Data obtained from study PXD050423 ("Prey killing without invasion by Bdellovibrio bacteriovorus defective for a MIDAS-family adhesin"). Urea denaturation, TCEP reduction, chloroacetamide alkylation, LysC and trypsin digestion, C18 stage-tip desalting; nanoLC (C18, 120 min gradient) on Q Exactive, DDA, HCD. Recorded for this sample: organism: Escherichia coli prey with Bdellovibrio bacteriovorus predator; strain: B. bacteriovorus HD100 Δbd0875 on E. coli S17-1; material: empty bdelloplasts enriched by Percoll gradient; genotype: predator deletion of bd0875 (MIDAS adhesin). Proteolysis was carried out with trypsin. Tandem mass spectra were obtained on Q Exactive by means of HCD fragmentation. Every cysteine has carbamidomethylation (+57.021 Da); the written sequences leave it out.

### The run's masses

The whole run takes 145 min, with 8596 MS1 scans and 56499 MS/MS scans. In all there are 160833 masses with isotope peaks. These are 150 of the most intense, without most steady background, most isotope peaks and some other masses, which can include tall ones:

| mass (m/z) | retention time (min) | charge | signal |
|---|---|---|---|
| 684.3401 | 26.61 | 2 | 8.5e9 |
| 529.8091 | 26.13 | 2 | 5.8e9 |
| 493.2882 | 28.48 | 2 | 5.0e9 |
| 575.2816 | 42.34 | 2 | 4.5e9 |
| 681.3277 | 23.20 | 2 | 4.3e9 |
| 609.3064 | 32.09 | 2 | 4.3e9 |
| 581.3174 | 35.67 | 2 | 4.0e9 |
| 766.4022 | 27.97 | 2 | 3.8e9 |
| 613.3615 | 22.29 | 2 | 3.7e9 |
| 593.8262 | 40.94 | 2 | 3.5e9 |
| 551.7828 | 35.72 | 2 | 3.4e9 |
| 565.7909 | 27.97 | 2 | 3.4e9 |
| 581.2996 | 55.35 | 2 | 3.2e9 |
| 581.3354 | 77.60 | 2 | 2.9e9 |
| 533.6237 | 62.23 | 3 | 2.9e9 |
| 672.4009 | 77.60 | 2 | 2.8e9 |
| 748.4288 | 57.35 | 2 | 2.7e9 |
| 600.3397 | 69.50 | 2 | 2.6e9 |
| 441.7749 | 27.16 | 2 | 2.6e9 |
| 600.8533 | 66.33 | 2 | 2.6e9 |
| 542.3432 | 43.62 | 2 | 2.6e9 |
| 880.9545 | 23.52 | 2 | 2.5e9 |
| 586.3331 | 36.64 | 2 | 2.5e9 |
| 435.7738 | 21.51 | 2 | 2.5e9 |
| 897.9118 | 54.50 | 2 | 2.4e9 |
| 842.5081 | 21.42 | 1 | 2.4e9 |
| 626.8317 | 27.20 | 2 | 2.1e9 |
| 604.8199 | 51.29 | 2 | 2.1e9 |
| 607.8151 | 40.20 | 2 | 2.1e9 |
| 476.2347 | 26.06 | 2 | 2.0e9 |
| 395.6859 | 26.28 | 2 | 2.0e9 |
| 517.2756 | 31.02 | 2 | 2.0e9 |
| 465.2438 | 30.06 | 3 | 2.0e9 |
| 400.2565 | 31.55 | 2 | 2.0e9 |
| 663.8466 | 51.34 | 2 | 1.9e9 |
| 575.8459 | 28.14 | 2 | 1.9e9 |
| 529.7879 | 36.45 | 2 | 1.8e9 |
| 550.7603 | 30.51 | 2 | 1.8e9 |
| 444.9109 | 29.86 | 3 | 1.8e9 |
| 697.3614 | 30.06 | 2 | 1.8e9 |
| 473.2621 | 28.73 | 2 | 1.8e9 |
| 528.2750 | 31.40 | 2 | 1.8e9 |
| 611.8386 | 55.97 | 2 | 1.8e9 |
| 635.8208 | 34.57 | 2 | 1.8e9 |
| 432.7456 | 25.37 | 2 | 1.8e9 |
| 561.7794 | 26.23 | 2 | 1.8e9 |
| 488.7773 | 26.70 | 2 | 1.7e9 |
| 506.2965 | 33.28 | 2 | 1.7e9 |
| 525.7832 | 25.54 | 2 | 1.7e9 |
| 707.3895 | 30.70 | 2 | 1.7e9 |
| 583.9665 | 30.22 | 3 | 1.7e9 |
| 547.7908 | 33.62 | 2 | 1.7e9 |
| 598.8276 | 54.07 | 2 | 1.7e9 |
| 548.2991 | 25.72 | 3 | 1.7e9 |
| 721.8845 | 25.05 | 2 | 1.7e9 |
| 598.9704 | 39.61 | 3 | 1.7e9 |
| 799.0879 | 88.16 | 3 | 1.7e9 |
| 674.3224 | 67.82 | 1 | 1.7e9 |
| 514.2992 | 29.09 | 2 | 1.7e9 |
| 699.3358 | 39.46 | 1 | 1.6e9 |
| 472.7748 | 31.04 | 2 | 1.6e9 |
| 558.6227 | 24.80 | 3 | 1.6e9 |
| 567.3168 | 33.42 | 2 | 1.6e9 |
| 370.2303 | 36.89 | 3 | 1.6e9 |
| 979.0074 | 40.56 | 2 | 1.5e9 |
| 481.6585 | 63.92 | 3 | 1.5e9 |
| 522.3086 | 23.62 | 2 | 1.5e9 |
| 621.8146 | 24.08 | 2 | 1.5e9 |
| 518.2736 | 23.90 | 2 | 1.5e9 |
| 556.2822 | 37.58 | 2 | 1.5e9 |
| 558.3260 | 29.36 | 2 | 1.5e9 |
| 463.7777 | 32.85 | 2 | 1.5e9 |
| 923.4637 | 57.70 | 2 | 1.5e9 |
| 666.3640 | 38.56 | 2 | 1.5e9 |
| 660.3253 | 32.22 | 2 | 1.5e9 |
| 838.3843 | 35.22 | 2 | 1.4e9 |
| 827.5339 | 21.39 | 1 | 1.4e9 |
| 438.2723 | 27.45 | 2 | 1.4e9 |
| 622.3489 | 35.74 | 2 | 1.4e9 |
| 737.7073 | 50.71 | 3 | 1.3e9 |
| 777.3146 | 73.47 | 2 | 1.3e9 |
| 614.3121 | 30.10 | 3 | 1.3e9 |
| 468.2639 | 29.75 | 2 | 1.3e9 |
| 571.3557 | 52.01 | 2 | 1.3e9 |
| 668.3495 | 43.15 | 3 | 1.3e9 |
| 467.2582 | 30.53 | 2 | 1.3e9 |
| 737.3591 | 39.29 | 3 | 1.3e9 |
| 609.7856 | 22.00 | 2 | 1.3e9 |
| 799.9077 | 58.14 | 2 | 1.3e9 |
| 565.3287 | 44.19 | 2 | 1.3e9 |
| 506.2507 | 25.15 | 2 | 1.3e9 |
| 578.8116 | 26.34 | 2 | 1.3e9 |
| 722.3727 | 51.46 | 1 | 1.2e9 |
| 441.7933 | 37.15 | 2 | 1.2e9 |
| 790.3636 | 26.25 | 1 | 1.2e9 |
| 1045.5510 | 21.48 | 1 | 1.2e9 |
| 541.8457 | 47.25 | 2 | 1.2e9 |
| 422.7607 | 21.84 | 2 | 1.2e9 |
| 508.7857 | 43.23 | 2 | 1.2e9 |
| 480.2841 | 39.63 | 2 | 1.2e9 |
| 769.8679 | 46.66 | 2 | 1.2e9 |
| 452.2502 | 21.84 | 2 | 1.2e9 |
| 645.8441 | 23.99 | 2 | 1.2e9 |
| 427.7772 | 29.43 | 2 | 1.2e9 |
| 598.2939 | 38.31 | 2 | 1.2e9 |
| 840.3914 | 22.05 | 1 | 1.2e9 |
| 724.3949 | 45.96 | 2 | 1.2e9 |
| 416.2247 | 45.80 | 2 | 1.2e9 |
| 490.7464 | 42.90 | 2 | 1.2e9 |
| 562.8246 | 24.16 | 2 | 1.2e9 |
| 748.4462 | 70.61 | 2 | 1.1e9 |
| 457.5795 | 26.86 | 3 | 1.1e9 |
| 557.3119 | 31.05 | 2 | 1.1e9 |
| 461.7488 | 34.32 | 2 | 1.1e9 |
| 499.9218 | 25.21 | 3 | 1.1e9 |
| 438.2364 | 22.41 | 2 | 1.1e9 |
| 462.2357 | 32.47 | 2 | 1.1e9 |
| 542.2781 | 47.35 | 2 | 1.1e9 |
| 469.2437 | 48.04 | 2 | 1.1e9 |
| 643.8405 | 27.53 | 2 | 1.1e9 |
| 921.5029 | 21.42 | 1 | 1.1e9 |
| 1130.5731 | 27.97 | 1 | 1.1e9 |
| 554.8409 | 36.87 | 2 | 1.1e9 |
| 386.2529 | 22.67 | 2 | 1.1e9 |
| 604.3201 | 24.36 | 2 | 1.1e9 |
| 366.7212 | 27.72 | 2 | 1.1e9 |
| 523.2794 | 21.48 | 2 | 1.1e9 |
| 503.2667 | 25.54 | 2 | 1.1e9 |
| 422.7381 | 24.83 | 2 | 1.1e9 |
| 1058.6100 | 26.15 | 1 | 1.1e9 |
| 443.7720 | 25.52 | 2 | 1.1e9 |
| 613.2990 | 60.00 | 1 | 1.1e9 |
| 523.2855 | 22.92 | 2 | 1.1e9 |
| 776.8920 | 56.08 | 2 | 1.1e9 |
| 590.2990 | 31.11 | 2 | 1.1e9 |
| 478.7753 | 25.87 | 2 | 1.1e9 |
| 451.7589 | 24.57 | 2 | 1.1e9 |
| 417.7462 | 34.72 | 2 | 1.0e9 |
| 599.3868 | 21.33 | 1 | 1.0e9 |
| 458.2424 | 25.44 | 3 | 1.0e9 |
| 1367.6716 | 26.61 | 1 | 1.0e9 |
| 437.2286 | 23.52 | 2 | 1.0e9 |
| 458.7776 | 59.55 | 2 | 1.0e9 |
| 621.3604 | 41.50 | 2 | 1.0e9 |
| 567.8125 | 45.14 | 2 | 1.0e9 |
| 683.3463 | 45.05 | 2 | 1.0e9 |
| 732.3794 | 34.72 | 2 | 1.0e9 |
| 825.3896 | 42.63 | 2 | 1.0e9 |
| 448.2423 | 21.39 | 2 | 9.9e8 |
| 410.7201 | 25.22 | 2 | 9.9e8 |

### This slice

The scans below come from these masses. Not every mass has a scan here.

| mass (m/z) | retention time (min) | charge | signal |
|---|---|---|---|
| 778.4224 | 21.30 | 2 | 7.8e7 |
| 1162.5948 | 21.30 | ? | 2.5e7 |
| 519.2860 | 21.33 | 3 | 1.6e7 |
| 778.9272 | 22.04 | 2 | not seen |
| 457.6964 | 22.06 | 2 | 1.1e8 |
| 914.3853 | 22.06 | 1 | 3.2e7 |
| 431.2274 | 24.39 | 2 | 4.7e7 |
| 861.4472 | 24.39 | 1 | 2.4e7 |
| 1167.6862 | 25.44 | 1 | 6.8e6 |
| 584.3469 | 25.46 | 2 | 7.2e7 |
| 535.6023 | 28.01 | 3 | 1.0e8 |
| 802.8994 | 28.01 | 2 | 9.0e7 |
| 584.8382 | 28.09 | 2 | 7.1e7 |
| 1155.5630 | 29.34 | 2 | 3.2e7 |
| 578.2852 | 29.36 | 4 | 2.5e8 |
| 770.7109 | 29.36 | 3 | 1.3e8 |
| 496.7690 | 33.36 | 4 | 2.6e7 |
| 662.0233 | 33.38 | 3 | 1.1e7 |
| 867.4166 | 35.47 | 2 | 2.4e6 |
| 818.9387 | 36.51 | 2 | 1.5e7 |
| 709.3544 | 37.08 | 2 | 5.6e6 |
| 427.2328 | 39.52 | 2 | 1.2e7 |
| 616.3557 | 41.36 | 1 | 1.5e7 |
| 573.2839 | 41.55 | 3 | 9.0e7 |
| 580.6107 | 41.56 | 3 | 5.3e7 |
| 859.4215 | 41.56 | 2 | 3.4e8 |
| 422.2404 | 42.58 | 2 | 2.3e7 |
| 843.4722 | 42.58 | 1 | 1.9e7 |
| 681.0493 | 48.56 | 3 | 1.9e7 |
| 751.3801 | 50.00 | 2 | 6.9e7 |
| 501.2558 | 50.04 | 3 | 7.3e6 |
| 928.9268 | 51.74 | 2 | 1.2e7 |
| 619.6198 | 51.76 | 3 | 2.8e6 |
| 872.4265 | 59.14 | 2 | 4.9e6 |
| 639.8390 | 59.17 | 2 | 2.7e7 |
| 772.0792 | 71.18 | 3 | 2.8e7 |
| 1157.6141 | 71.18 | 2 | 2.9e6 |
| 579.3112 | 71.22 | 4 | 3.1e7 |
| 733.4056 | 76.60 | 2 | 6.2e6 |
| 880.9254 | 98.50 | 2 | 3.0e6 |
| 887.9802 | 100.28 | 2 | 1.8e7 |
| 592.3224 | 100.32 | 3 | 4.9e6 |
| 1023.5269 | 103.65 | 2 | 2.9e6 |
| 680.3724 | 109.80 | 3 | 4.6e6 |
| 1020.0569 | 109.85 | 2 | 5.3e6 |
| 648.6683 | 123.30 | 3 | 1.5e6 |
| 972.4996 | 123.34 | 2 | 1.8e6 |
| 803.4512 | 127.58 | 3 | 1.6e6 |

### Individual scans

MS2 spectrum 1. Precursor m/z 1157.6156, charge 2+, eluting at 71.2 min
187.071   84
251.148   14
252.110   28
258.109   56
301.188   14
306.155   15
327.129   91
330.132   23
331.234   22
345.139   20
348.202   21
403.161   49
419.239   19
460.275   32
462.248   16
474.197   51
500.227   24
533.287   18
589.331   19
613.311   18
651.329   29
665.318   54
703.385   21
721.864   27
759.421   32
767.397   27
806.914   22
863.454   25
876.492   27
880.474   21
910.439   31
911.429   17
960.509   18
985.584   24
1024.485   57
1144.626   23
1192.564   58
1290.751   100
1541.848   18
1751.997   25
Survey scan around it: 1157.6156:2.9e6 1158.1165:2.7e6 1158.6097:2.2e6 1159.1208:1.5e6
Match: DAASFAPLHNPAHLIGIEEALK (very high, 99%)
Peak labels:
  187.07 b_2
  251.15 int. LH
  252.11 int. HN
  258.11 b_3
  306.16 int. PAH
  327.13 b_4-H2O
  330.13 int. EEA
  331.23 y_3
  345.14 b_4
  348.20 int. PLH
  419.24 int. APLH
  460.28 y_4
  462.25 int. PLHN
  474.20 b_5-H2O
  665.32 b_13++
  721.86 b_14++
  759.42 y_7
  806.91 b_16++
  863.45 b_17++
  876.49 y_16++
  910.44 b_9
  985.58 y_9
  1024.49 b_10
  1192.56 b_12
  1290.75 y_12
  1541.85 y_14
  1752.00 y_16

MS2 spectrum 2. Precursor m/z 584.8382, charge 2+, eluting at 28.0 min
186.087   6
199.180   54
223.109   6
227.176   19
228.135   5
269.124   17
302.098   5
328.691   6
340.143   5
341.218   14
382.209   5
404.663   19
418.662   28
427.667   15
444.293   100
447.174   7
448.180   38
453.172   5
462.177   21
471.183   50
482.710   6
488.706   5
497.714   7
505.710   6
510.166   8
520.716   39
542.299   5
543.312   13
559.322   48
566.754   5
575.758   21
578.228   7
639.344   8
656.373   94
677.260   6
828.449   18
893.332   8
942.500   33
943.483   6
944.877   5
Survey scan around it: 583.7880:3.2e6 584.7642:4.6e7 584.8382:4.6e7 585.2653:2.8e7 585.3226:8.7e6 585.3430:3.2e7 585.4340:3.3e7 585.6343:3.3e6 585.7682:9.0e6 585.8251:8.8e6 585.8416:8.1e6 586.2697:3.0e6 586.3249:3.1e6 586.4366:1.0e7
Match: LLNATPN(deam)GVIR (very high, 98%)
Peak labels:
  186.09 int. NA
  199.18 a_2
  227.18 b_2
  228.14 int. LN
  328.69 y_6++
  341.22 b_3
  444.29 y_4
  542.30 y_5-NH3
  559.32 y_5
  639.34 y_6-NH3
  656.37 y_6
  942.50 y_9

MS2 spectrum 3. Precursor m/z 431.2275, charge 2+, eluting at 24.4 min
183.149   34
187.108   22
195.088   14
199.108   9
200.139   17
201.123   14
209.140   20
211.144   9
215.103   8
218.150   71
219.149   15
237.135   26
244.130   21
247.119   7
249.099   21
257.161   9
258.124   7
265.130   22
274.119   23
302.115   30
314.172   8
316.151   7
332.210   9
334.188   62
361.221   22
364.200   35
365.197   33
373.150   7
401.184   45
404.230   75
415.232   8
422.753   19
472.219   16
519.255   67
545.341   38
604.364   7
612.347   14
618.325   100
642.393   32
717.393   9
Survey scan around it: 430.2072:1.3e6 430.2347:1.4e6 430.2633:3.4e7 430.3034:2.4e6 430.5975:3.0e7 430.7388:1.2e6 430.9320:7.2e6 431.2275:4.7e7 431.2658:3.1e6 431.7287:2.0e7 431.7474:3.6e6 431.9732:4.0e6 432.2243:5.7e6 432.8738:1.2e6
Match: SGVVDWAK (very high, 99%)
Peak labels:
  200.14 y_2-H2O
  201.12 y_2-NH3
  218.15 y_2
  244.13 b_3
  314.17 int. VVD
  373.15 int. DWA
  401.18 int. VDW
  404.23 y_3
  472.22 int. VDWA
  519.26 y_4
  618.33 y_5
  717.39 y_6

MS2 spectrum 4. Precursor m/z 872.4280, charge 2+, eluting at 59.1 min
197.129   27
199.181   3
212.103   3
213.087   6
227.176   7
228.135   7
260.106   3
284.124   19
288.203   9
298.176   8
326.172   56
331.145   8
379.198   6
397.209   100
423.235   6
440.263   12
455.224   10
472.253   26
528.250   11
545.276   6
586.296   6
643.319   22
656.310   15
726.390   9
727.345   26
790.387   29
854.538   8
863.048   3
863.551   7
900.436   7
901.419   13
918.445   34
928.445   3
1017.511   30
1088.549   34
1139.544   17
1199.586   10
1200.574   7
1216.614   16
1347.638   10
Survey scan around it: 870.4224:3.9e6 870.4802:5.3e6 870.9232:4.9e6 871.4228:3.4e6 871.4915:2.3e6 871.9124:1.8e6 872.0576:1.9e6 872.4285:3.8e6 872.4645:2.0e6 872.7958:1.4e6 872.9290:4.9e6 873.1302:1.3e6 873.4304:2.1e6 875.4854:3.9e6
Match: (+26)-LGEAMQAVQFGNPAER (high, 90%)
Peak labels:
  197.13 b_2
  212.10 int. NP
  228.14 int. VQ
  260.11 int. MQ
  298.18 a_3
  326.17 b_3
  331.15 int. AMQ
  379.20 b_4-H2O
  397.21 b_4
  455.22 y_4-NH3
  472.25 y_4
  528.25 b_5
  586.30 y_5
  643.32 y_6
  656.31 b_6
  727.35 b_7
  790.39 y_7
  900.44 y_8-H2O
  901.42 y_8-NH3
  918.45 y_8
  1017.51 y_9
  1088.55 y_10
  1199.59 y_11-NH3
  1216.61 y_11
  1347.64 y_12

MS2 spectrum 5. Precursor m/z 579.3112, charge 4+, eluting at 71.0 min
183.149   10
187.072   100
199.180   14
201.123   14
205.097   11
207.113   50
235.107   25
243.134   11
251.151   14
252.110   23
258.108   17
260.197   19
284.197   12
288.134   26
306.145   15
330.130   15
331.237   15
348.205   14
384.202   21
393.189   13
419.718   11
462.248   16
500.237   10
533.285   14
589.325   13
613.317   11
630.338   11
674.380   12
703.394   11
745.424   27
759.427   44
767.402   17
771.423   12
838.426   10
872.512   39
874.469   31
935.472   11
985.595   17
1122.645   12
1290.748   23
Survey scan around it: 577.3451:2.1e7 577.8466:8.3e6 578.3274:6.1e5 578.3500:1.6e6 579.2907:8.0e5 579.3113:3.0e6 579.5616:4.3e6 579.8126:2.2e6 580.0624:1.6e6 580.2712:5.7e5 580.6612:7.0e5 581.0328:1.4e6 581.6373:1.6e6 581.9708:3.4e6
Same neutral mass as scan 1, at another charge and at about the same time. Shared peaks include that scan's b_2, b_3, y_3, y_7, y_9 and y_12.
Match: DAASFAPLHNPAHLIGIEEALK (very high, 99%)
Peak labels:
  187.07 b_2
  258.11 b_3
  260.20 y_2
  288.13 int. ASF-H2O
  306.15 int. ASF
  330.13 int. EEA
  331.24 y_3
  348.21 int. PLH
  462.25 int. PLHN
  589.33 y_5
  630.34 int. PLHNPA
  759.43 y_7
  771.42 y_14++
  872.51 y_8
  985.60 y_9
  1122.65 y_10
  1290.75 y_12
Apparently also in the isolation window: GLIEATLDAVR, 2+, precursor 579.33. Ions: b_3 284.20, y_6 674.38, y_7 745.42, y_8 874.47

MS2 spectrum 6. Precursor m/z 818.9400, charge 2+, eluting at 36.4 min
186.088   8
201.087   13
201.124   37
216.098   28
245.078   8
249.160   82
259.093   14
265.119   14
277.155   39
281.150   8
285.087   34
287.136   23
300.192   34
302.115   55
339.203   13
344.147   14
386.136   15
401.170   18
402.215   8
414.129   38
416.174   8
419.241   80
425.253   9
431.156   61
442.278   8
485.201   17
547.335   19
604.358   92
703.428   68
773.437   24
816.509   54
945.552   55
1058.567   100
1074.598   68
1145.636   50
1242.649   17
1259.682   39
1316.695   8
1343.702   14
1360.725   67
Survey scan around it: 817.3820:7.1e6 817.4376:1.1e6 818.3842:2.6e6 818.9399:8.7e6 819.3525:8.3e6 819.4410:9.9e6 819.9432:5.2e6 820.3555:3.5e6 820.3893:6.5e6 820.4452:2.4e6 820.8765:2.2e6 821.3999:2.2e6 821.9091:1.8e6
Match: IYTNAEELVGKPFR (very high, 99%)
Peak labels:
  186.09 int. NA
  201.09 int. AE
  216.10 int. TN
  249.16 a_2
  259.09 int. EE
  265.12 int. YT
  277.16 b_2
  287.14 int. TNA
  402.22 y_3-NH3
  419.24 y_3
  547.34 y_4
  604.36 y_5
  703.43 y_6
  816.51 y_7
  945.55 y_8
  1074.60 y_9
  1145.64 y_10
  1242.65 y_11-NH3
  1259.68 y_11
  1343.70 y_12-NH3
  1360.73 y_12

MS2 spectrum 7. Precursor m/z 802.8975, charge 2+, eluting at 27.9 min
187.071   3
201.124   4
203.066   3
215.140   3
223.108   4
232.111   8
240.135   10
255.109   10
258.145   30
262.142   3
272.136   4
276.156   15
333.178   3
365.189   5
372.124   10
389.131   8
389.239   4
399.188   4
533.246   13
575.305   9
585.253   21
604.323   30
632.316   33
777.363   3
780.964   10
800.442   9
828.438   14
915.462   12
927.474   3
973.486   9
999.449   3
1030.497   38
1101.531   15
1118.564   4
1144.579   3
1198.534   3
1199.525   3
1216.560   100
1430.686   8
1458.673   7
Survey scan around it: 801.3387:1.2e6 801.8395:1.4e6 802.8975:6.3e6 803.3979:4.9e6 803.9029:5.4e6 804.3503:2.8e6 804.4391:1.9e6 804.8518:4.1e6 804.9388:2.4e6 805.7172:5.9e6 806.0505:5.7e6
Match: DRFNVPVSDADIEK (very high, 99%)
Peak labels:
  187.07 int. DA
  203.07 int. SD
  255.11 b_2-NH3
  258.15 y_2-H2O
  272.14 b_2
  276.16 y_2
  389.13 int. SDAD
  389.24 y_3
  399.19 int. PVSD
  533.25 b_4
  575.31 y_5
  585.25 int. PVSDAD
  604.32 a_5
  632.32 b_5
  777.36 y_7
  800.44 a_7
  828.44 b_7
  915.46 b_8
  973.49 y_9
  1030.50 b_9
  1101.53 b_10
  1199.53 b_11-NH3
  1216.56 b_11

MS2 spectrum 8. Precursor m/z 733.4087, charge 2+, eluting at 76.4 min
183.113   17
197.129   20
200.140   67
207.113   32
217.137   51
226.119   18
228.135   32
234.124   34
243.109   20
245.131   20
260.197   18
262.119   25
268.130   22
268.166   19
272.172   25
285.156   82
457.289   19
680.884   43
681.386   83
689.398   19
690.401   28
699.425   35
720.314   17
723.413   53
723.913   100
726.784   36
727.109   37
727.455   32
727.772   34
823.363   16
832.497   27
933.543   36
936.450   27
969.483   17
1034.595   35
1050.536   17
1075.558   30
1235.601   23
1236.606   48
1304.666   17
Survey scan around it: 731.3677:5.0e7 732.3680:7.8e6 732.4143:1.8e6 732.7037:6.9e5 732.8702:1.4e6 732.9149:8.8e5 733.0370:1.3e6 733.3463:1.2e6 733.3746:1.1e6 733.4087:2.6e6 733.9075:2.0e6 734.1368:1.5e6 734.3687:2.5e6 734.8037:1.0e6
Match: AVNFTTGGPFTILK (high, 85%)
Peak labels:
  260.20 y_2
  268.13 b_3-NH3
  285.16 b_3
  832.50 y_8
  933.54 y_9
  1034.60 y_10

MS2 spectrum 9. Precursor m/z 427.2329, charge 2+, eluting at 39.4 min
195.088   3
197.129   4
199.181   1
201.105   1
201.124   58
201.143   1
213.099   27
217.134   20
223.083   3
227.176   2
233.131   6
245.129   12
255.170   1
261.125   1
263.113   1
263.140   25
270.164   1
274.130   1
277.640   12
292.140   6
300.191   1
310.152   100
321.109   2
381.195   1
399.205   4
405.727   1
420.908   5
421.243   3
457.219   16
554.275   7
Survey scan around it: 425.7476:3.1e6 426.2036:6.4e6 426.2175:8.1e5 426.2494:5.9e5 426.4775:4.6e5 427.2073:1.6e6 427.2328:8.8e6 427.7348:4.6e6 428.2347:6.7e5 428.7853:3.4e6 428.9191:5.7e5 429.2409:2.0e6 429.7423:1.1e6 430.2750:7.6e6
Match: SLVPFPGH (very high, 98%)
Peak labels:
  195.09 y_2-H2O
  197.13 int. VP
  201.12 b_2
  213.10 y_2
  217.13 int. PF-CO
  245.13 int. PF
  277.64 y_5++
  292.14 y_3-H2O
  300.19 b_3
  310.15 y_3
  399.21 int. PFPG
  457.22 y_4
  554.28 y_5

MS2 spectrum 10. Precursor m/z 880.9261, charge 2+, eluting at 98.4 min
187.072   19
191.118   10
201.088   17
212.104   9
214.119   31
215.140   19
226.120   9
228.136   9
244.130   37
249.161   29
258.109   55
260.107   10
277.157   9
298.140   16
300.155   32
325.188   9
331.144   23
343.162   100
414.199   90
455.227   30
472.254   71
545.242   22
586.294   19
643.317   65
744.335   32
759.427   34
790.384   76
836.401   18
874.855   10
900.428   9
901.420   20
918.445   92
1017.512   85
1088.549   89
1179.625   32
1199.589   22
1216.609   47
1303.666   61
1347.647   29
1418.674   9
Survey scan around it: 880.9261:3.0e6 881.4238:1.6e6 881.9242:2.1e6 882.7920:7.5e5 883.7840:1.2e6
Compared with scan 4, the neutral mass is about 17.00 Da heavier. The peaks in common include scan 4's y_5, y_6, y_7, y_8, y_9, y_10, y_11 and y_12. Shifted by that mass: that scan's b_2 to 214.12, b_3 to 343.16, b_4 to 414.20, b_5 to 545.24, b_7 to 744.34.
Match: (carb)-LGEAMQAVQFGNPAER (high, 85%)
Peak labels:
  187.07 int. GE
  201.09 int. EA
  212.10 int. NP
  214.12 b_2
  228.14 int. VQ
  258.11 int. GEA
  260.11 int. MQ
  298.14 int. PAE
  331.14 int. AMQ
  343.16 b_3
  414.20 b_4
  455.23 y_4-NH3
  472.25 y_4
  545.24 b_5
  586.29 y_5
  643.32 y_6
  744.34 b_7
  790.38 y_7
  900.43 y_8-H2O
  901.42 y_8-NH3
  918.45 y_8
  1017.51 y_9
  1088.55 y_10
  1199.59 y_11-NH3
  1216.61 y_11
  1347.65 y_12
  1418.67 y_13

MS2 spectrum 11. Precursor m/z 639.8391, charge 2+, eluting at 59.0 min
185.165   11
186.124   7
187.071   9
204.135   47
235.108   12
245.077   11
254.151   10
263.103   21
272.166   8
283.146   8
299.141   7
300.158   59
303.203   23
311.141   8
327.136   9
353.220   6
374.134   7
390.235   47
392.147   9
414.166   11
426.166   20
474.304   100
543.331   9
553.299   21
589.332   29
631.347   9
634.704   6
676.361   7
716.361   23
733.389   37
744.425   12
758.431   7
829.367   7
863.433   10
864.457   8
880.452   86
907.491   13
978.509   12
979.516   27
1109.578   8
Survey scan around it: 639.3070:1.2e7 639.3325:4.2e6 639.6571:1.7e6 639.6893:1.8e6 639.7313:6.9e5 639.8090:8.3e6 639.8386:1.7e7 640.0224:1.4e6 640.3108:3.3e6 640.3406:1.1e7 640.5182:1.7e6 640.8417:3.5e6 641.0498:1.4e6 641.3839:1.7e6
Match: ADLVFGSN(deam)SVLR (very high, 99%)
Peak labels:
  187.07 b_2
  300.16 b_3
  474.30 y_4
  589.33 y_5
  676.36 y_6
  716.36 y_7-NH3
  733.39 y_7
  863.43 y_8-NH3
  880.45 y_8
  979.52 y_9

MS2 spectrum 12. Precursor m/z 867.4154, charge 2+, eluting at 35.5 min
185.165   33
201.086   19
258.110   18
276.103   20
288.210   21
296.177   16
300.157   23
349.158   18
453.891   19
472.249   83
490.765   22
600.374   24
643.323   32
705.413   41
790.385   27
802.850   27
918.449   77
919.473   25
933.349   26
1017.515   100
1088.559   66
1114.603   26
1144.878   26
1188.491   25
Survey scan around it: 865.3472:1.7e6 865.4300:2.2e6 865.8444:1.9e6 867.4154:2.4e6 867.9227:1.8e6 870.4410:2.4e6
Compared with scan 4, the neutral mass is about 10.03 Da lighter. Shared peaks include scan 4's y_4, y_6, y_7, y_8, y_9 and y_10.
Match: LGEAM(ox)QAVQFGNPAER (high, 90%)
Peak labels:
  201.09 int. EA
  258.11 int. GEA
  276.10 int. M(ox)Q
  300.16 b_3
  472.25 y_4
  643.32 y_6
  790.39 y_7
  918.45 y_8
  1017.52 y_9
  1088.56 y_10

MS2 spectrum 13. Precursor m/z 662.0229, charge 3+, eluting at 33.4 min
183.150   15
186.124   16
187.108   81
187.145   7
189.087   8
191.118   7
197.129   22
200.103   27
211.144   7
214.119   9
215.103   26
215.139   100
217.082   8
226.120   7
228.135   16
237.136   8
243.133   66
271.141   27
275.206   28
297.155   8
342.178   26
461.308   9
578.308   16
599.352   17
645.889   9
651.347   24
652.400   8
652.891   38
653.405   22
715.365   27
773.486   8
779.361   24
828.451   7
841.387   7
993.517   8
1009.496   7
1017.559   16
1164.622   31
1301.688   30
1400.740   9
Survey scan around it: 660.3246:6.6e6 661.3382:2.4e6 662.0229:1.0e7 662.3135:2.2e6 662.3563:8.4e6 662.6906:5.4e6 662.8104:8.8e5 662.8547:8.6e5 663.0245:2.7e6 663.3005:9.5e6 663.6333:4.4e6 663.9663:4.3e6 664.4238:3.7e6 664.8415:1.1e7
Match: IEAGAAAVHFEDQLASVKK (high, 90%)
Peak labels:
  200.10 int. AGA
  214.12 int. AAA
  215.14 a_2
  243.13 b_2
  271.14 int. AGAA
  275.21 y_2
  461.31 y_4
  651.35 y_11++
  773.49 y_7
  1017.56 y_9
  1164.62 y_10
  1301.69 y_11
  1400.74 y_12

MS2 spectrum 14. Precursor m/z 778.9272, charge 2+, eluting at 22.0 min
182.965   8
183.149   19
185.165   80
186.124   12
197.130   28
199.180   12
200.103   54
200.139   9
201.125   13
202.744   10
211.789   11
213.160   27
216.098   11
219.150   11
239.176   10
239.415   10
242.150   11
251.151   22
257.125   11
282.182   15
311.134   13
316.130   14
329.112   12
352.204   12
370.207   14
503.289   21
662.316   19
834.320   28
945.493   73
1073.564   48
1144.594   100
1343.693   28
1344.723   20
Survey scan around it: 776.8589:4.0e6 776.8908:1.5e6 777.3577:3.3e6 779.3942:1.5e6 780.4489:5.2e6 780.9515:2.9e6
Match: IVAQAQAEIEAERK via the M+1 peak (high, 90%)
Peak labels:
  185.17 a_2
  200.10 int. AQ
  213.16 b_2
  370.21 int. VAQA
  503.29 y_4
  945.49 y_8
  1073.56 y_9
  1144.59 y_10
  1343.69 y_12

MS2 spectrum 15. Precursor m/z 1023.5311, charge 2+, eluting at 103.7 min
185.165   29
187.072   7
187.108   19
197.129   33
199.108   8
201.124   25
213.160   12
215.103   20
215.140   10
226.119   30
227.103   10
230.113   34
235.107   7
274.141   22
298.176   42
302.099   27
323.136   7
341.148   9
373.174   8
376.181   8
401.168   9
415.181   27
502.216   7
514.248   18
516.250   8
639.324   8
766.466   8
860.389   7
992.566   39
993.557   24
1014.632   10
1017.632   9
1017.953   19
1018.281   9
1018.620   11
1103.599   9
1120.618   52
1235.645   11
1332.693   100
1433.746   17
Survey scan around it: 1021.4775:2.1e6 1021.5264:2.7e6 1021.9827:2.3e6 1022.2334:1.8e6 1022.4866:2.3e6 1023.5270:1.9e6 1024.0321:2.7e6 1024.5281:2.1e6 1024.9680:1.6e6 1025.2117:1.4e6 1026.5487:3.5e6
Match: VLGEDVTPDQPEFALFIR (high, 90%)
Peak labels:
  185.17 a_2
  213.16 b_2
  298.18 int. VTP
  302.10 int. GED
  341.15 int. PDQ
  401.17 int. GEDV
  415.18 int. LGED
  514.25 b_5
  766.47 y_6
  992.57 y_8
  1103.60 y_9-NH3
  1120.62 y_9
  1235.65 y_10
  1332.69 y_11
  1433.75 y_12

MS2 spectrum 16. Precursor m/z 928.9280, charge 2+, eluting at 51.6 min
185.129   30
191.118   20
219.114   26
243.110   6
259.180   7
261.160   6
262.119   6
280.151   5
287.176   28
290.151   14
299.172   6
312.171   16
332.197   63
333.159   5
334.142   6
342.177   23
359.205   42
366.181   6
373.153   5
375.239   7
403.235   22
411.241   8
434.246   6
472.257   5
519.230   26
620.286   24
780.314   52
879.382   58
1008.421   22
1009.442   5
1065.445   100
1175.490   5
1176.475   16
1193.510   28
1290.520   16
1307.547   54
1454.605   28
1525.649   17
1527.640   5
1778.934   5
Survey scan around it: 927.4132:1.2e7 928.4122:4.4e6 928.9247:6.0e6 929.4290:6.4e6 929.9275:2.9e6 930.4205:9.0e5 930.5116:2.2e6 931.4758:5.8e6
Match: ALFAFNQGEVCTCPSR (very high, 99%)
Peak labels:
  185.13 b_2
  191.12 int. FA-CO
  219.11 int. FA
  243.11 int. NQ
  261.16 int. LF
  262.12 int. FN
  332.20 b_3
  333.16 int. AFN
  342.18 y_3-NH3
  359.21 y_3
  366.18 int. FAF
  375.24 a_4
  403.24 b_4
  519.23 y_4
  620.29 y_5
  780.31 y_6
  879.38 y_7
  1008.42 y_8
  1065.45 y_9
  1175.49 y_10-H2O
  1176.48 y_10-NH3
  1193.51 y_10
  1290.52 y_11-NH3
  1307.55 y_11
  1454.61 y_12
  1525.65 y_13

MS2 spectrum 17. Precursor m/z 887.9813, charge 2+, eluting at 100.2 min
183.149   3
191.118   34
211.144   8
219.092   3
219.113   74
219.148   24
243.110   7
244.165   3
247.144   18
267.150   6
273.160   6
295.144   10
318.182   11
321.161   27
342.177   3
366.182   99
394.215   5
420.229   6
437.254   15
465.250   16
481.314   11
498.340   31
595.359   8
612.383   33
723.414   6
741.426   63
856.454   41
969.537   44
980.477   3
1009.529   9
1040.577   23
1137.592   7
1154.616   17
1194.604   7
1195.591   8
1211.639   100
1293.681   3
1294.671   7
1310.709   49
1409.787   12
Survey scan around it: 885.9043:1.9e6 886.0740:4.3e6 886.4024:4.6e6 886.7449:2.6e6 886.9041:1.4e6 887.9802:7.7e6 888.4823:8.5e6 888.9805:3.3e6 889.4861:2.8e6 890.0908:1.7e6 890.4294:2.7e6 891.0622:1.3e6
Match: AFFVVGNALDENPLIR (very high, 99%)
Peak labels:
  183.15 int. PL-CO
  191.12 a_2
  211.14 int. PL
  219.11 b_2
  219.15 int. FV-CO
  243.11 int. GNA
  247.14 int. FV
  267.15 int. FF-CO
  295.14 int. FF
  342.18 int. VGNA
  366.18 b_3
  394.22 int. FFV
  437.25 a_4
  465.25 b_4
  481.31 y_4-NH3
  498.34 y_4
  595.36 y_5-NH3
  612.38 y_5
  723.41 y_6-H2O
  741.43 y_6
  856.45 y_7
  969.54 y_8
  1040.58 y_9
  1137.59 y_10-NH3
  1154.62 y_10
  1194.60 y_11-NH3
  1211.64 y_11
  1293.68 y_12-NH3
  1310.71 y_12
  1409.79 y_13

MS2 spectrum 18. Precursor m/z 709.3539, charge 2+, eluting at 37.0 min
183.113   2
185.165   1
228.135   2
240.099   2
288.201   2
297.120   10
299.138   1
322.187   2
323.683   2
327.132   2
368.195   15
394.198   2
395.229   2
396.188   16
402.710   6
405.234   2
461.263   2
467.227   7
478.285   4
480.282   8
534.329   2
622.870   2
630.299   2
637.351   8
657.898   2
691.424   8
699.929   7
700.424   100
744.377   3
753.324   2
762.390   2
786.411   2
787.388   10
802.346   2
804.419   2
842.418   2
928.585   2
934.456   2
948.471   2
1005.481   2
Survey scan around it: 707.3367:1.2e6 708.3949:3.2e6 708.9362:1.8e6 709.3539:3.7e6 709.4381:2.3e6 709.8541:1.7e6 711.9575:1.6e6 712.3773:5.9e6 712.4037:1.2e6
Match: (pyro)-QQGVAFPNDFRR (very high, 98%)
Peak labels:
  228.14 int. GVA
  240.10 b_2
  297.12 b_3
  327.13 int. PND
  368.20 a_4
  394.20 y_6-NH3++
  396.19 b_4
  402.71 y_6++
  461.26 y_3-NH3
  467.23 b_5
  478.29 y_3
  630.30 int. PNDFR
  786.41 y_6-H2O
  787.39 y_6-NH3
  804.42 y_6
  934.46 y_7-NH3

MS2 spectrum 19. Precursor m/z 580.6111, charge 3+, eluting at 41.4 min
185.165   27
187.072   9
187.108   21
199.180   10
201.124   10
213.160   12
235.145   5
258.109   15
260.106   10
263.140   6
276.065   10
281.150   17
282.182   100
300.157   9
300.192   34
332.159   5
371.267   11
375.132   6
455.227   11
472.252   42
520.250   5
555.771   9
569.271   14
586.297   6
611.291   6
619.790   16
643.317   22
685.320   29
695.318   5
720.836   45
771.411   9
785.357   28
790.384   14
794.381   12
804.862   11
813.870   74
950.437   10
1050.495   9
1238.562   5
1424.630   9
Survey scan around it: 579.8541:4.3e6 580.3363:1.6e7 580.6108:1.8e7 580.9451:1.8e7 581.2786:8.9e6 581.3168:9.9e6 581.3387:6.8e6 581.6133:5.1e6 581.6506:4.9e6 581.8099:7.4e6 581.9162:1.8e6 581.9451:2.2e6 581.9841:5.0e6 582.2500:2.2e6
Match: unknown

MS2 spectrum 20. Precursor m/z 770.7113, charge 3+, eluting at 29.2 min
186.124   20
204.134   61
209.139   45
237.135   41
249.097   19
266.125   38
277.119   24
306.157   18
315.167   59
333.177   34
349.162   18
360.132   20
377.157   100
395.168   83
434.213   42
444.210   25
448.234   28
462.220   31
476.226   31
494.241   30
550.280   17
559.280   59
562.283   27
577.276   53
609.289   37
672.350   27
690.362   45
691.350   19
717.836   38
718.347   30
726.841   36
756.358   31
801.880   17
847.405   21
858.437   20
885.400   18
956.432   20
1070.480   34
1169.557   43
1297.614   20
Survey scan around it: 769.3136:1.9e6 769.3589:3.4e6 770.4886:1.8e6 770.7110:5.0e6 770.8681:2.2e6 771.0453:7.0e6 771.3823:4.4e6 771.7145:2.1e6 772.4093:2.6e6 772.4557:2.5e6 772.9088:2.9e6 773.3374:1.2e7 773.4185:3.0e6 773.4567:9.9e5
Match: EQHVTIPAHQVNAEFFEEGK (very high, 99%)
Peak labels:
  186.12 y_2-H2O
  204.13 y_2
  209.14 int. HV-CO
  237.14 int. HV
  266.13 int. QH
  277.12 int. EF
  306.16 int. PAH
  315.17 y_3-H2O
  333.18 y_3
  377.16 b_3-H2O
  395.17 b_3
  434.21 int. PAHQ
  444.21 y_4-H2O
  462.22 y_4
  476.23 b_4-H2O
  494.24 b_4
  562.28 b_10-H2O++
  577.28 b_5-H2O
  609.29 y_5
  690.36 b_6-H2O
  717.84 y_12++
  756.36 y_6
  801.88 y_14++
  885.40 y_7
  956.43 y_8
  1070.48 y_9
  1169.56 y_10
  1297.61 y_11

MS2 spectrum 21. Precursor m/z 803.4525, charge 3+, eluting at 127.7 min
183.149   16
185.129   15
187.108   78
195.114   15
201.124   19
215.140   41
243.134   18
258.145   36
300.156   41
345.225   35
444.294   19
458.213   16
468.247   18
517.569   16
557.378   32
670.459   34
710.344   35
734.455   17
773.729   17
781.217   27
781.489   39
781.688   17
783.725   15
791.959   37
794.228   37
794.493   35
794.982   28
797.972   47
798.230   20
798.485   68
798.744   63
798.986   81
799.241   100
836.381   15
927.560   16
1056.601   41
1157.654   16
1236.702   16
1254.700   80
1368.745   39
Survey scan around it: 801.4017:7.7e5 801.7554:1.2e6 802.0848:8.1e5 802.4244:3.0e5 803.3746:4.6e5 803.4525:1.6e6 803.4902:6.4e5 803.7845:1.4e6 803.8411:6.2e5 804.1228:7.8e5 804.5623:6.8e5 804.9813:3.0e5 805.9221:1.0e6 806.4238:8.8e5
Match: SVAIDLINTLNPTEEQLLVGLR (very high, 99%)
Peak labels:
  187.11 b_2
  258.15 b_3
  300.16 int. AID
  345.23 y_3
  444.29 y_4
  468.25 b_5-H2O
  557.38 y_5
  670.46 y_6
  781.49 y_7-NH3
  791.96 y_14++
  927.56 y_8
  1056.60 y_9
  1157.65 y_10
  1236.70 y_11-H2O
  1254.70 y_11
  1368.75 y_12

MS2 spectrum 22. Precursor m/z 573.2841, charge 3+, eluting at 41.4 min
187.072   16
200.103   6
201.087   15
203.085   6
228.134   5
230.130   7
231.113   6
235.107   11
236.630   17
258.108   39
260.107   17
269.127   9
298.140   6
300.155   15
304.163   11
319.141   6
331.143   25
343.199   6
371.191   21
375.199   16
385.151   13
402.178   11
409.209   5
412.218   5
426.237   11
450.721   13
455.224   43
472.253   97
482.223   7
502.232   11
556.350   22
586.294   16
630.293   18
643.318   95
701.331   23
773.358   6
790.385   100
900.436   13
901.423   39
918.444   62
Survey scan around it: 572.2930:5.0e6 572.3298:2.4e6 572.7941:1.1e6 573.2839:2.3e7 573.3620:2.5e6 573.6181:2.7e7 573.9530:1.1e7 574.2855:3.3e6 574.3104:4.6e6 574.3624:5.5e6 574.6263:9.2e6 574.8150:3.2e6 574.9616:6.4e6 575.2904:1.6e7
Compared with scan 12, this peptide measures about 15.99 Da lighter. Shared peaks include scan 12's b_3, y_4, y_6, y_7 and y_8.
Match: LGEAMQAVQFGNPAER (very high, 99%)
Peak labels:
  187.07 int. GE
  200.10 int. QA
  201.09 int. EA
  203.09 int. AM
  228.13 int. VQ
  236.63 y_4++
  258.11 int. GEA
  260.11 int. MQ
  269.13 int. GNP
  298.14 int. PAE
  300.16 b_3
  304.16 y_2
  319.14 int. FGN
  331.14 int. AMQ
  343.20 a_4
  371.19 b_4
  375.20 y_3
  402.18 int. AMQA
  450.72 y_8-H2O++
  455.22 y_4-NH3
  472.25 y_4
  502.23 b_5
  586.29 y_5
  630.29 b_6
  643.32 y_6
  701.33 b_7
  773.36 y_7-NH3
  790.39 y_7
  900.44 y_8-H2O
  901.42 y_8-NH3
  918.44 y_8

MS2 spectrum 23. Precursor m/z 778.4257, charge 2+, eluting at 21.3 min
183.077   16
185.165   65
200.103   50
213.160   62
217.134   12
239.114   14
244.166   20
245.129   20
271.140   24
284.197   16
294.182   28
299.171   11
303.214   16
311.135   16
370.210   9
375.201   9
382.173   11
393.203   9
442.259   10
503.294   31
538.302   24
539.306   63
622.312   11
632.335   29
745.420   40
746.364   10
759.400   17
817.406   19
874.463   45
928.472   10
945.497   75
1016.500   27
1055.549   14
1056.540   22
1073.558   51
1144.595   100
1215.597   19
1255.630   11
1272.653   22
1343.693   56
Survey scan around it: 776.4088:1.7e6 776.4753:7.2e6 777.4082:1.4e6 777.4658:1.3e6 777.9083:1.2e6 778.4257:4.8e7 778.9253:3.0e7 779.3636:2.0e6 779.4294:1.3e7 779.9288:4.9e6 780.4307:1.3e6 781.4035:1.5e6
Match: IVAQAQAEIEAERK (very high, 99%)
Peak labels:
  185.17 a_2
  200.10 int. AQ
  213.16 b_2
  271.14 int. AQA
  284.20 b_3
  299.17 int. VAQ
  303.21 y_2
  370.21 int. VAQA
  503.29 y_4
  632.34 y_5
  745.42 y_6
  874.46 y_7
  928.47 y_8-NH3
  945.50 y_8
  1055.55 y_9-H2O
  1056.54 y_9-NH3
  1073.56 y_9
  1144.60 y_10
  1255.63 y_11-NH3
  1272.65 y_11
  1343.69 y_12

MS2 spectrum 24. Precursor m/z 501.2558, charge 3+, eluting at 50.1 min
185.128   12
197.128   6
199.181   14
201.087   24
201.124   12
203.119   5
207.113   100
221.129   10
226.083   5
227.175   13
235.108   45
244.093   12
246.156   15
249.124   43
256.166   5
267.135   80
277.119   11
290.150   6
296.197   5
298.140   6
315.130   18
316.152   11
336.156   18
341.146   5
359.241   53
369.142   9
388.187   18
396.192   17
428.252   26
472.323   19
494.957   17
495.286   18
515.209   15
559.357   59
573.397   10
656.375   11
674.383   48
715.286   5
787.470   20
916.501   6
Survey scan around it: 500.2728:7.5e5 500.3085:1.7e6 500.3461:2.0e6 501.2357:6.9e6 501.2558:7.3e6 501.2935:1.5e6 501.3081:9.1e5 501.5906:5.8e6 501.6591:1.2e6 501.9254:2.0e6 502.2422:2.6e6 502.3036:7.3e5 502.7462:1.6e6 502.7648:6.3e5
Match: AEANEAELDSILAR (very high, 99%)
Peak labels:
  201.09 b_2
  246.16 y_2
  298.14 int. LDS-H2O
  315.13 int. EAN
  316.15 int. LDS
  359.24 y_3
  369.14 b_4-NH3
  472.32 y_4
  515.21 b_5
  559.36 y_5
  656.38 y_6-H2O
  674.38 y_6
  715.29 b_7
  787.47 y_7
  916.50 y_8

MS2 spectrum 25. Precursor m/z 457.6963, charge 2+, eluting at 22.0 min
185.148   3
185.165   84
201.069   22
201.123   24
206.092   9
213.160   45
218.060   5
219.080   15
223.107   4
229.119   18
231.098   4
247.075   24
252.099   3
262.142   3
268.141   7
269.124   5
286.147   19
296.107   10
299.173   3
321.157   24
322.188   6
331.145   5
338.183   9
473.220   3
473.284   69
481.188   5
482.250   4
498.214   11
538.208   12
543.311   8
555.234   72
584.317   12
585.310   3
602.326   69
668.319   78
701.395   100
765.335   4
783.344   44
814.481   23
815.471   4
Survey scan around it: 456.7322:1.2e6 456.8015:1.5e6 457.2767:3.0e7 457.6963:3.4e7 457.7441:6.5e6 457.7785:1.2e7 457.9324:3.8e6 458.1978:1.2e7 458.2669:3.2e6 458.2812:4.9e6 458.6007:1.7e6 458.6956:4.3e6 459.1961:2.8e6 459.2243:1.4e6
Match: MDLGCYR (very high, 99%)
Peak labels:
  219.08 a_2
  247.08 b_2
  321.16 y_2-NH3
  331.15 int. LGC
  338.18 y_2
  481.19 y_3-NH3
  498.21 y_3
  538.21 y_4-NH3
  555.23 y_4
  668.32 y_5
  765.34 y_6-H2O
  783.34 y_6

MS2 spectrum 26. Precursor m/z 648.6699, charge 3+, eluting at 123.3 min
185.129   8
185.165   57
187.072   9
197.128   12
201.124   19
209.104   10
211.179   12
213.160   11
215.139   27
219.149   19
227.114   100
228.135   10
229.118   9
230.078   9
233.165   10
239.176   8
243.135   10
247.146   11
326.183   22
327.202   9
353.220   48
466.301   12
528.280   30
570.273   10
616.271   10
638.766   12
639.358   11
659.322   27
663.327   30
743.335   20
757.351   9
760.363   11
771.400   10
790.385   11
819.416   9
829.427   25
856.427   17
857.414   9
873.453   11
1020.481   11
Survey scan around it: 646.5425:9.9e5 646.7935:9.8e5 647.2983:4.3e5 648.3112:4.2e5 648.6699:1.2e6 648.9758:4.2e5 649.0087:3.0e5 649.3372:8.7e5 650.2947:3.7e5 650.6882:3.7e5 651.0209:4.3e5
Match: VINDNFGIIEGLMTTVHA (very high, 99%)
Peak labels:
  185.17 a_2
  187.07 int. EG
  201.12 int. TV
  209.10 y_2-H2O
  213.16 b_2
  215.14 int. IE-CO
  227.11 y_2
  228.14 int. IN
  230.08 int. ND
  243.14 int. IE
  326.18 y_3
  327.20 b_3
  528.28 y_5
  659.32 y_6
  743.34 b_7-NH3
  760.36 b_7
  829.43 y_8
  856.43 b_8-NH3
  857.41 y_16-H2O++
  873.45 b_8

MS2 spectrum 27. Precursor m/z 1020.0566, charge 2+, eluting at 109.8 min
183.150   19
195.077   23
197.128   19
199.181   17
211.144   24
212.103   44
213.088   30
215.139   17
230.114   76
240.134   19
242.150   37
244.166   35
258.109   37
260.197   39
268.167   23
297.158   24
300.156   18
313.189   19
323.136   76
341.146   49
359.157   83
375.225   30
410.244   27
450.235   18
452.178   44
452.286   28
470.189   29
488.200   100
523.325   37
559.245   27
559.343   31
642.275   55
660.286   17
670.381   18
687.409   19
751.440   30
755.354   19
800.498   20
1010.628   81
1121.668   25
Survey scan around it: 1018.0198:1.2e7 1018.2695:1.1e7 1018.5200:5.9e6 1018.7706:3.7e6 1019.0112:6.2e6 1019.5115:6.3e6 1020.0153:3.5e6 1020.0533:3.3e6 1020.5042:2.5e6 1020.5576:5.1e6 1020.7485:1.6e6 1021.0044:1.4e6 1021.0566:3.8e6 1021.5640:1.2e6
Match: (ac)-STQEATLQQPLLQAIDLK (very high, 99%)
Peak labels:
  183.15 int. PL-CO
  197.13 int. TL-H2O
  211.14 int. PL
  212.10 int. TQ-H2O
  213.09 b_2-H2O
  215.14 int. TL
  230.11 int. TQ
  242.15 int. LQ
  258.11 int. QE
  260.20 y_2
  300.16 int. AID
  313.19 int. LQA
  341.15 b_3-H2O
  359.16 b_3
  375.23 y_3
  452.29 int. QPLL
  470.19 b_4-H2O
  488.20 b_4
  523.33 int. PLLQA
  559.25 b_5
  559.34 y_5
  642.28 b_6-H2O
  660.29 b_6
  670.38 y_6-NH3
  687.41 y_6
  755.35 b_7-H2O
  800.50 y_7
  1010.63 y_9
  1121.67 y_10-NH3

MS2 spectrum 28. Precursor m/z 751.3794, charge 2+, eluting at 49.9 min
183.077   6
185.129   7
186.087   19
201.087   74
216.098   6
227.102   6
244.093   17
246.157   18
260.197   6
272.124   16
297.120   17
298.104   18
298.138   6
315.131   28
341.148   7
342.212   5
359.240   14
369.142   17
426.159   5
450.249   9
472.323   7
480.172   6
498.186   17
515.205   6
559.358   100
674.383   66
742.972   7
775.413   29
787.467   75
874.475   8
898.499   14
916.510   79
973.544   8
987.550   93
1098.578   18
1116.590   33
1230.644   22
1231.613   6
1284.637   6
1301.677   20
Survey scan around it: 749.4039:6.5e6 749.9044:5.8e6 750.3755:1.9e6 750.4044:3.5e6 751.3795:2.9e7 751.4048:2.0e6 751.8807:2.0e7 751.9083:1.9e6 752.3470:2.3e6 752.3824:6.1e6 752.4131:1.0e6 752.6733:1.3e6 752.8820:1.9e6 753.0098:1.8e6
The same neutral mass as scan 24, at another charge and at about the same time. Recurring here: that scan's b_5, y_2, y_3, y_4, y_5, y_6, y_7 and y_8.
Match: AEANEAELDSILAR (very high, 99%)
Peak labels:
  183.08 b_2-H2O
  185.13 int. LA
  186.09 int. AN
  201.09 b_2
  216.10 int. NE-CO
  244.09 int. NE
  246.16 y_2
  272.12 b_3
  297.12 int. EAN-H2O
  315.13 int. EAN
  342.21 y_3-NH3
  359.24 y_3
  369.14 b_4-NH3
  450.25 y_8-NH3++
  472.32 y_4
  498.19 b_5-NH3
  515.21 b_5
  559.36 y_5
  674.38 y_6
  787.47 y_7
  898.50 y_8-H2O
  916.51 y_8
  987.55 y_9
  1098.58 y_10-H2O
  1116.59 y_10
  1230.64 y_11
  1284.64 y_12-NH3
  1301.68 y_12

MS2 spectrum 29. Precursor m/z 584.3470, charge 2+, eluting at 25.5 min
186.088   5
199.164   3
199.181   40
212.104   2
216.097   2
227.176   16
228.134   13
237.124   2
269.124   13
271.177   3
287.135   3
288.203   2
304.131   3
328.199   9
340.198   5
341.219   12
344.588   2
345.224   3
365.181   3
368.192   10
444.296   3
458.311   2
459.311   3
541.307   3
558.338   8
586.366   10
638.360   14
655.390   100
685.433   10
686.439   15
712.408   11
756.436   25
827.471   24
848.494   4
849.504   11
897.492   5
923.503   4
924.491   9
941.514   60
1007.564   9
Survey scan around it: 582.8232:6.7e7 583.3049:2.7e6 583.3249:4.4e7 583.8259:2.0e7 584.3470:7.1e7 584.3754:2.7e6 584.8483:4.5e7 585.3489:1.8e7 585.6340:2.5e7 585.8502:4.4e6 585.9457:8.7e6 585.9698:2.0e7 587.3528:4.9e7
Against scan 2, the neutral mass is about 0.98 Da lighter. Shared peaks include that scan's b_2, b_3 and y_4. Moved by the same mass, divided by the ion's charge: that scan's y_5 to 558.34, y_6 to 655.39, y_6++ to 328.20, y_9 to 941.51.
Match: LLNATPNGVIR (very high, 99%)
Peak labels:
  186.09 int. NA
  199.18 a_2
  212.10 int. PN
  227.18 b_2
  228.13 int. LN
  269.12 int. PNG
  271.18 y_2-NH3
  287.14 int. NAT
  288.20 y_2
  328.20 y_6++
  341.22 b_3
  368.19 int. PNGV
  444.30 y_4
  541.31 y_5-NH3
  558.34 y_5
  638.36 y_6-NH3
  655.39 y_6
  756.44 y_7
  827.47 y_8
  923.50 y_9-H2O
  924.49 y_9-NH3
  941.51 y_9
Apparently also in the isolation window: SAGTYVQIVAR, 2+, precursor 582.82. Ions: b_3 216.10, y_3 345.22, y_4 458.31, y_5 586.37, y_6 685.43

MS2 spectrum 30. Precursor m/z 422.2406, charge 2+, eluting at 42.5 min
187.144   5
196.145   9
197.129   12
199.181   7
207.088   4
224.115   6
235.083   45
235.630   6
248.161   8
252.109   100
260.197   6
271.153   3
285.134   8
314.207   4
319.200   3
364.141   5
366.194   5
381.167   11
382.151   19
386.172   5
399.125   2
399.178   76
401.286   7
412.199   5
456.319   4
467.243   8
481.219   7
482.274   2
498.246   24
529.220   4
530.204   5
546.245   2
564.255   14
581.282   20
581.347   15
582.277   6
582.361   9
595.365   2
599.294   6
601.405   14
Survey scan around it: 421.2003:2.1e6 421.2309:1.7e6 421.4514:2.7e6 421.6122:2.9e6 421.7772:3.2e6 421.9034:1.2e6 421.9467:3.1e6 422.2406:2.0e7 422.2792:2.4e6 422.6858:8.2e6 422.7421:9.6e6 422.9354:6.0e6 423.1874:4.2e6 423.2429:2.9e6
Match: NHFVTIL (high, 85%)
Peak labels:
  224.12 a_2
  235.08 b_2-NH3
  252.11 b_2
  285.13 int. HF
  314.21 int. VTI
  381.17 b_3-H2O
  382.15 b_3-NH3
  399.18 b_3
  481.22 b_4-NH3
  498.25 b_4
  581.28 b_5-H2O
  582.28 b_5-NH3
  599.29 b_5

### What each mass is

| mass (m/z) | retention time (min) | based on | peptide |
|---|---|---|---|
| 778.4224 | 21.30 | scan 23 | IVAQAQAEIEAERK |
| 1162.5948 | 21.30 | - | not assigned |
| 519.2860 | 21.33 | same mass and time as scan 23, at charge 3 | IVAQAQAEIEAERK |
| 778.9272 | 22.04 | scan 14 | IVAQAQAEIEAERK via the M+1 peak |
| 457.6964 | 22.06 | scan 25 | MDLGCYR |
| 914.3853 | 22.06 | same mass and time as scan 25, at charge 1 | MDLGCYR |
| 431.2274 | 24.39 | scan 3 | SGVVDWAK |
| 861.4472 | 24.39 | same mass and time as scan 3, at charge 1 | SGVVDWAK |
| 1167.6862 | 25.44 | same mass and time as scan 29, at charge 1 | LLNATPNGVIR |
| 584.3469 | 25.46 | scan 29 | LLNATPNGVIR |
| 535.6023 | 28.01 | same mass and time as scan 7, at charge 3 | DRFNVPVSDADIEK |
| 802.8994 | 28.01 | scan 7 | DRFNVPVSDADIEK |
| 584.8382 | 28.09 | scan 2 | LLNATPN(deam)GVIR |
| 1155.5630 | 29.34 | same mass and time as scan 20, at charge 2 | EQHVTIPAHQVNAEFFEEGK |
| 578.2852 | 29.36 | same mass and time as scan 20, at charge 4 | EQHVTIPAHQVNAEFFEEGK |
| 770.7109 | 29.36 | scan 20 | EQHVTIPAHQVNAEFFEEGK |
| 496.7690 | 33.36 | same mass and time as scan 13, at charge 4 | IEAGAAAVHFEDQLASVKK |
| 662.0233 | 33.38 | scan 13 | IEAGAAAVHFEDQLASVKK |
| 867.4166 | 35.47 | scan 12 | LGEAM(ox)QAVQFGNPAER |
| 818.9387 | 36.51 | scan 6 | IYTNAEELVGKPFR |
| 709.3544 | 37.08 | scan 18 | (pyro)-QQGVAFPNDFRR |
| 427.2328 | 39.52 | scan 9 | SLVPFPGH |
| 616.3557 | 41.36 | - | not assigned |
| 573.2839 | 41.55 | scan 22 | LGEAMQAVQFGNPAER |
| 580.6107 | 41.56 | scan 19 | not assigned |
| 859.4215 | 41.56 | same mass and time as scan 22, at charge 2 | LGEAMQAVQFGNPAER |
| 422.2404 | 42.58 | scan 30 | NHFVTIL |
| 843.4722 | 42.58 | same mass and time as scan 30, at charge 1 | NHFVTIL |
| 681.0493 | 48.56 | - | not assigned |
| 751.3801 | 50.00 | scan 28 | AEANEAELDSILAR |
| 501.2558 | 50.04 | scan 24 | AEANEAELDSILAR |
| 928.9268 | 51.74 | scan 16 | ALFAFNQGEVCTCPSR |
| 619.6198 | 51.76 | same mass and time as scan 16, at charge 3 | ALFAFNQGEVCTCPSR |
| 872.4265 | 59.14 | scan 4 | (+26)-LGEAMQAVQFGNPAER |
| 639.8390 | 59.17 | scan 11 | ADLVFGSN(deam)SVLR |
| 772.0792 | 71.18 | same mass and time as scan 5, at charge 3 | DAASFAPLHNPAHLIGIEEALK |
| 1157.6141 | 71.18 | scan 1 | DAASFAPLHNPAHLIGIEEALK |
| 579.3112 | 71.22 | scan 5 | DAASFAPLHNPAHLIGIEEALK |
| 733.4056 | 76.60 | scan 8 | AVNFTTGGPFTILK |
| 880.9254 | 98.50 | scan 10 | (carb)-LGEAMQAVQFGNPAER |
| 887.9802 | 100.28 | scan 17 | AFFVVGNALDENPLIR |
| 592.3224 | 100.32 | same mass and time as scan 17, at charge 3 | AFFVVGNALDENPLIR |
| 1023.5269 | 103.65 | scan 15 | VLGEDVTPDQPEFALFIR |
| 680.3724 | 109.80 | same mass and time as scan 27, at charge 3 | (ac)-STQEATLQQPLLQAIDLK |
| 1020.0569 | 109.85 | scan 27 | (ac)-STQEATLQQPLLQAIDLK |
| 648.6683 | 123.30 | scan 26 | VINDNFGIIEGLMTTVHA |
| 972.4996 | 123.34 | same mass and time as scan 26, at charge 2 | VINDNFGIIEGLMTTVHA |
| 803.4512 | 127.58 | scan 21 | SVAIDLINTLNPTEEQLLVGLR |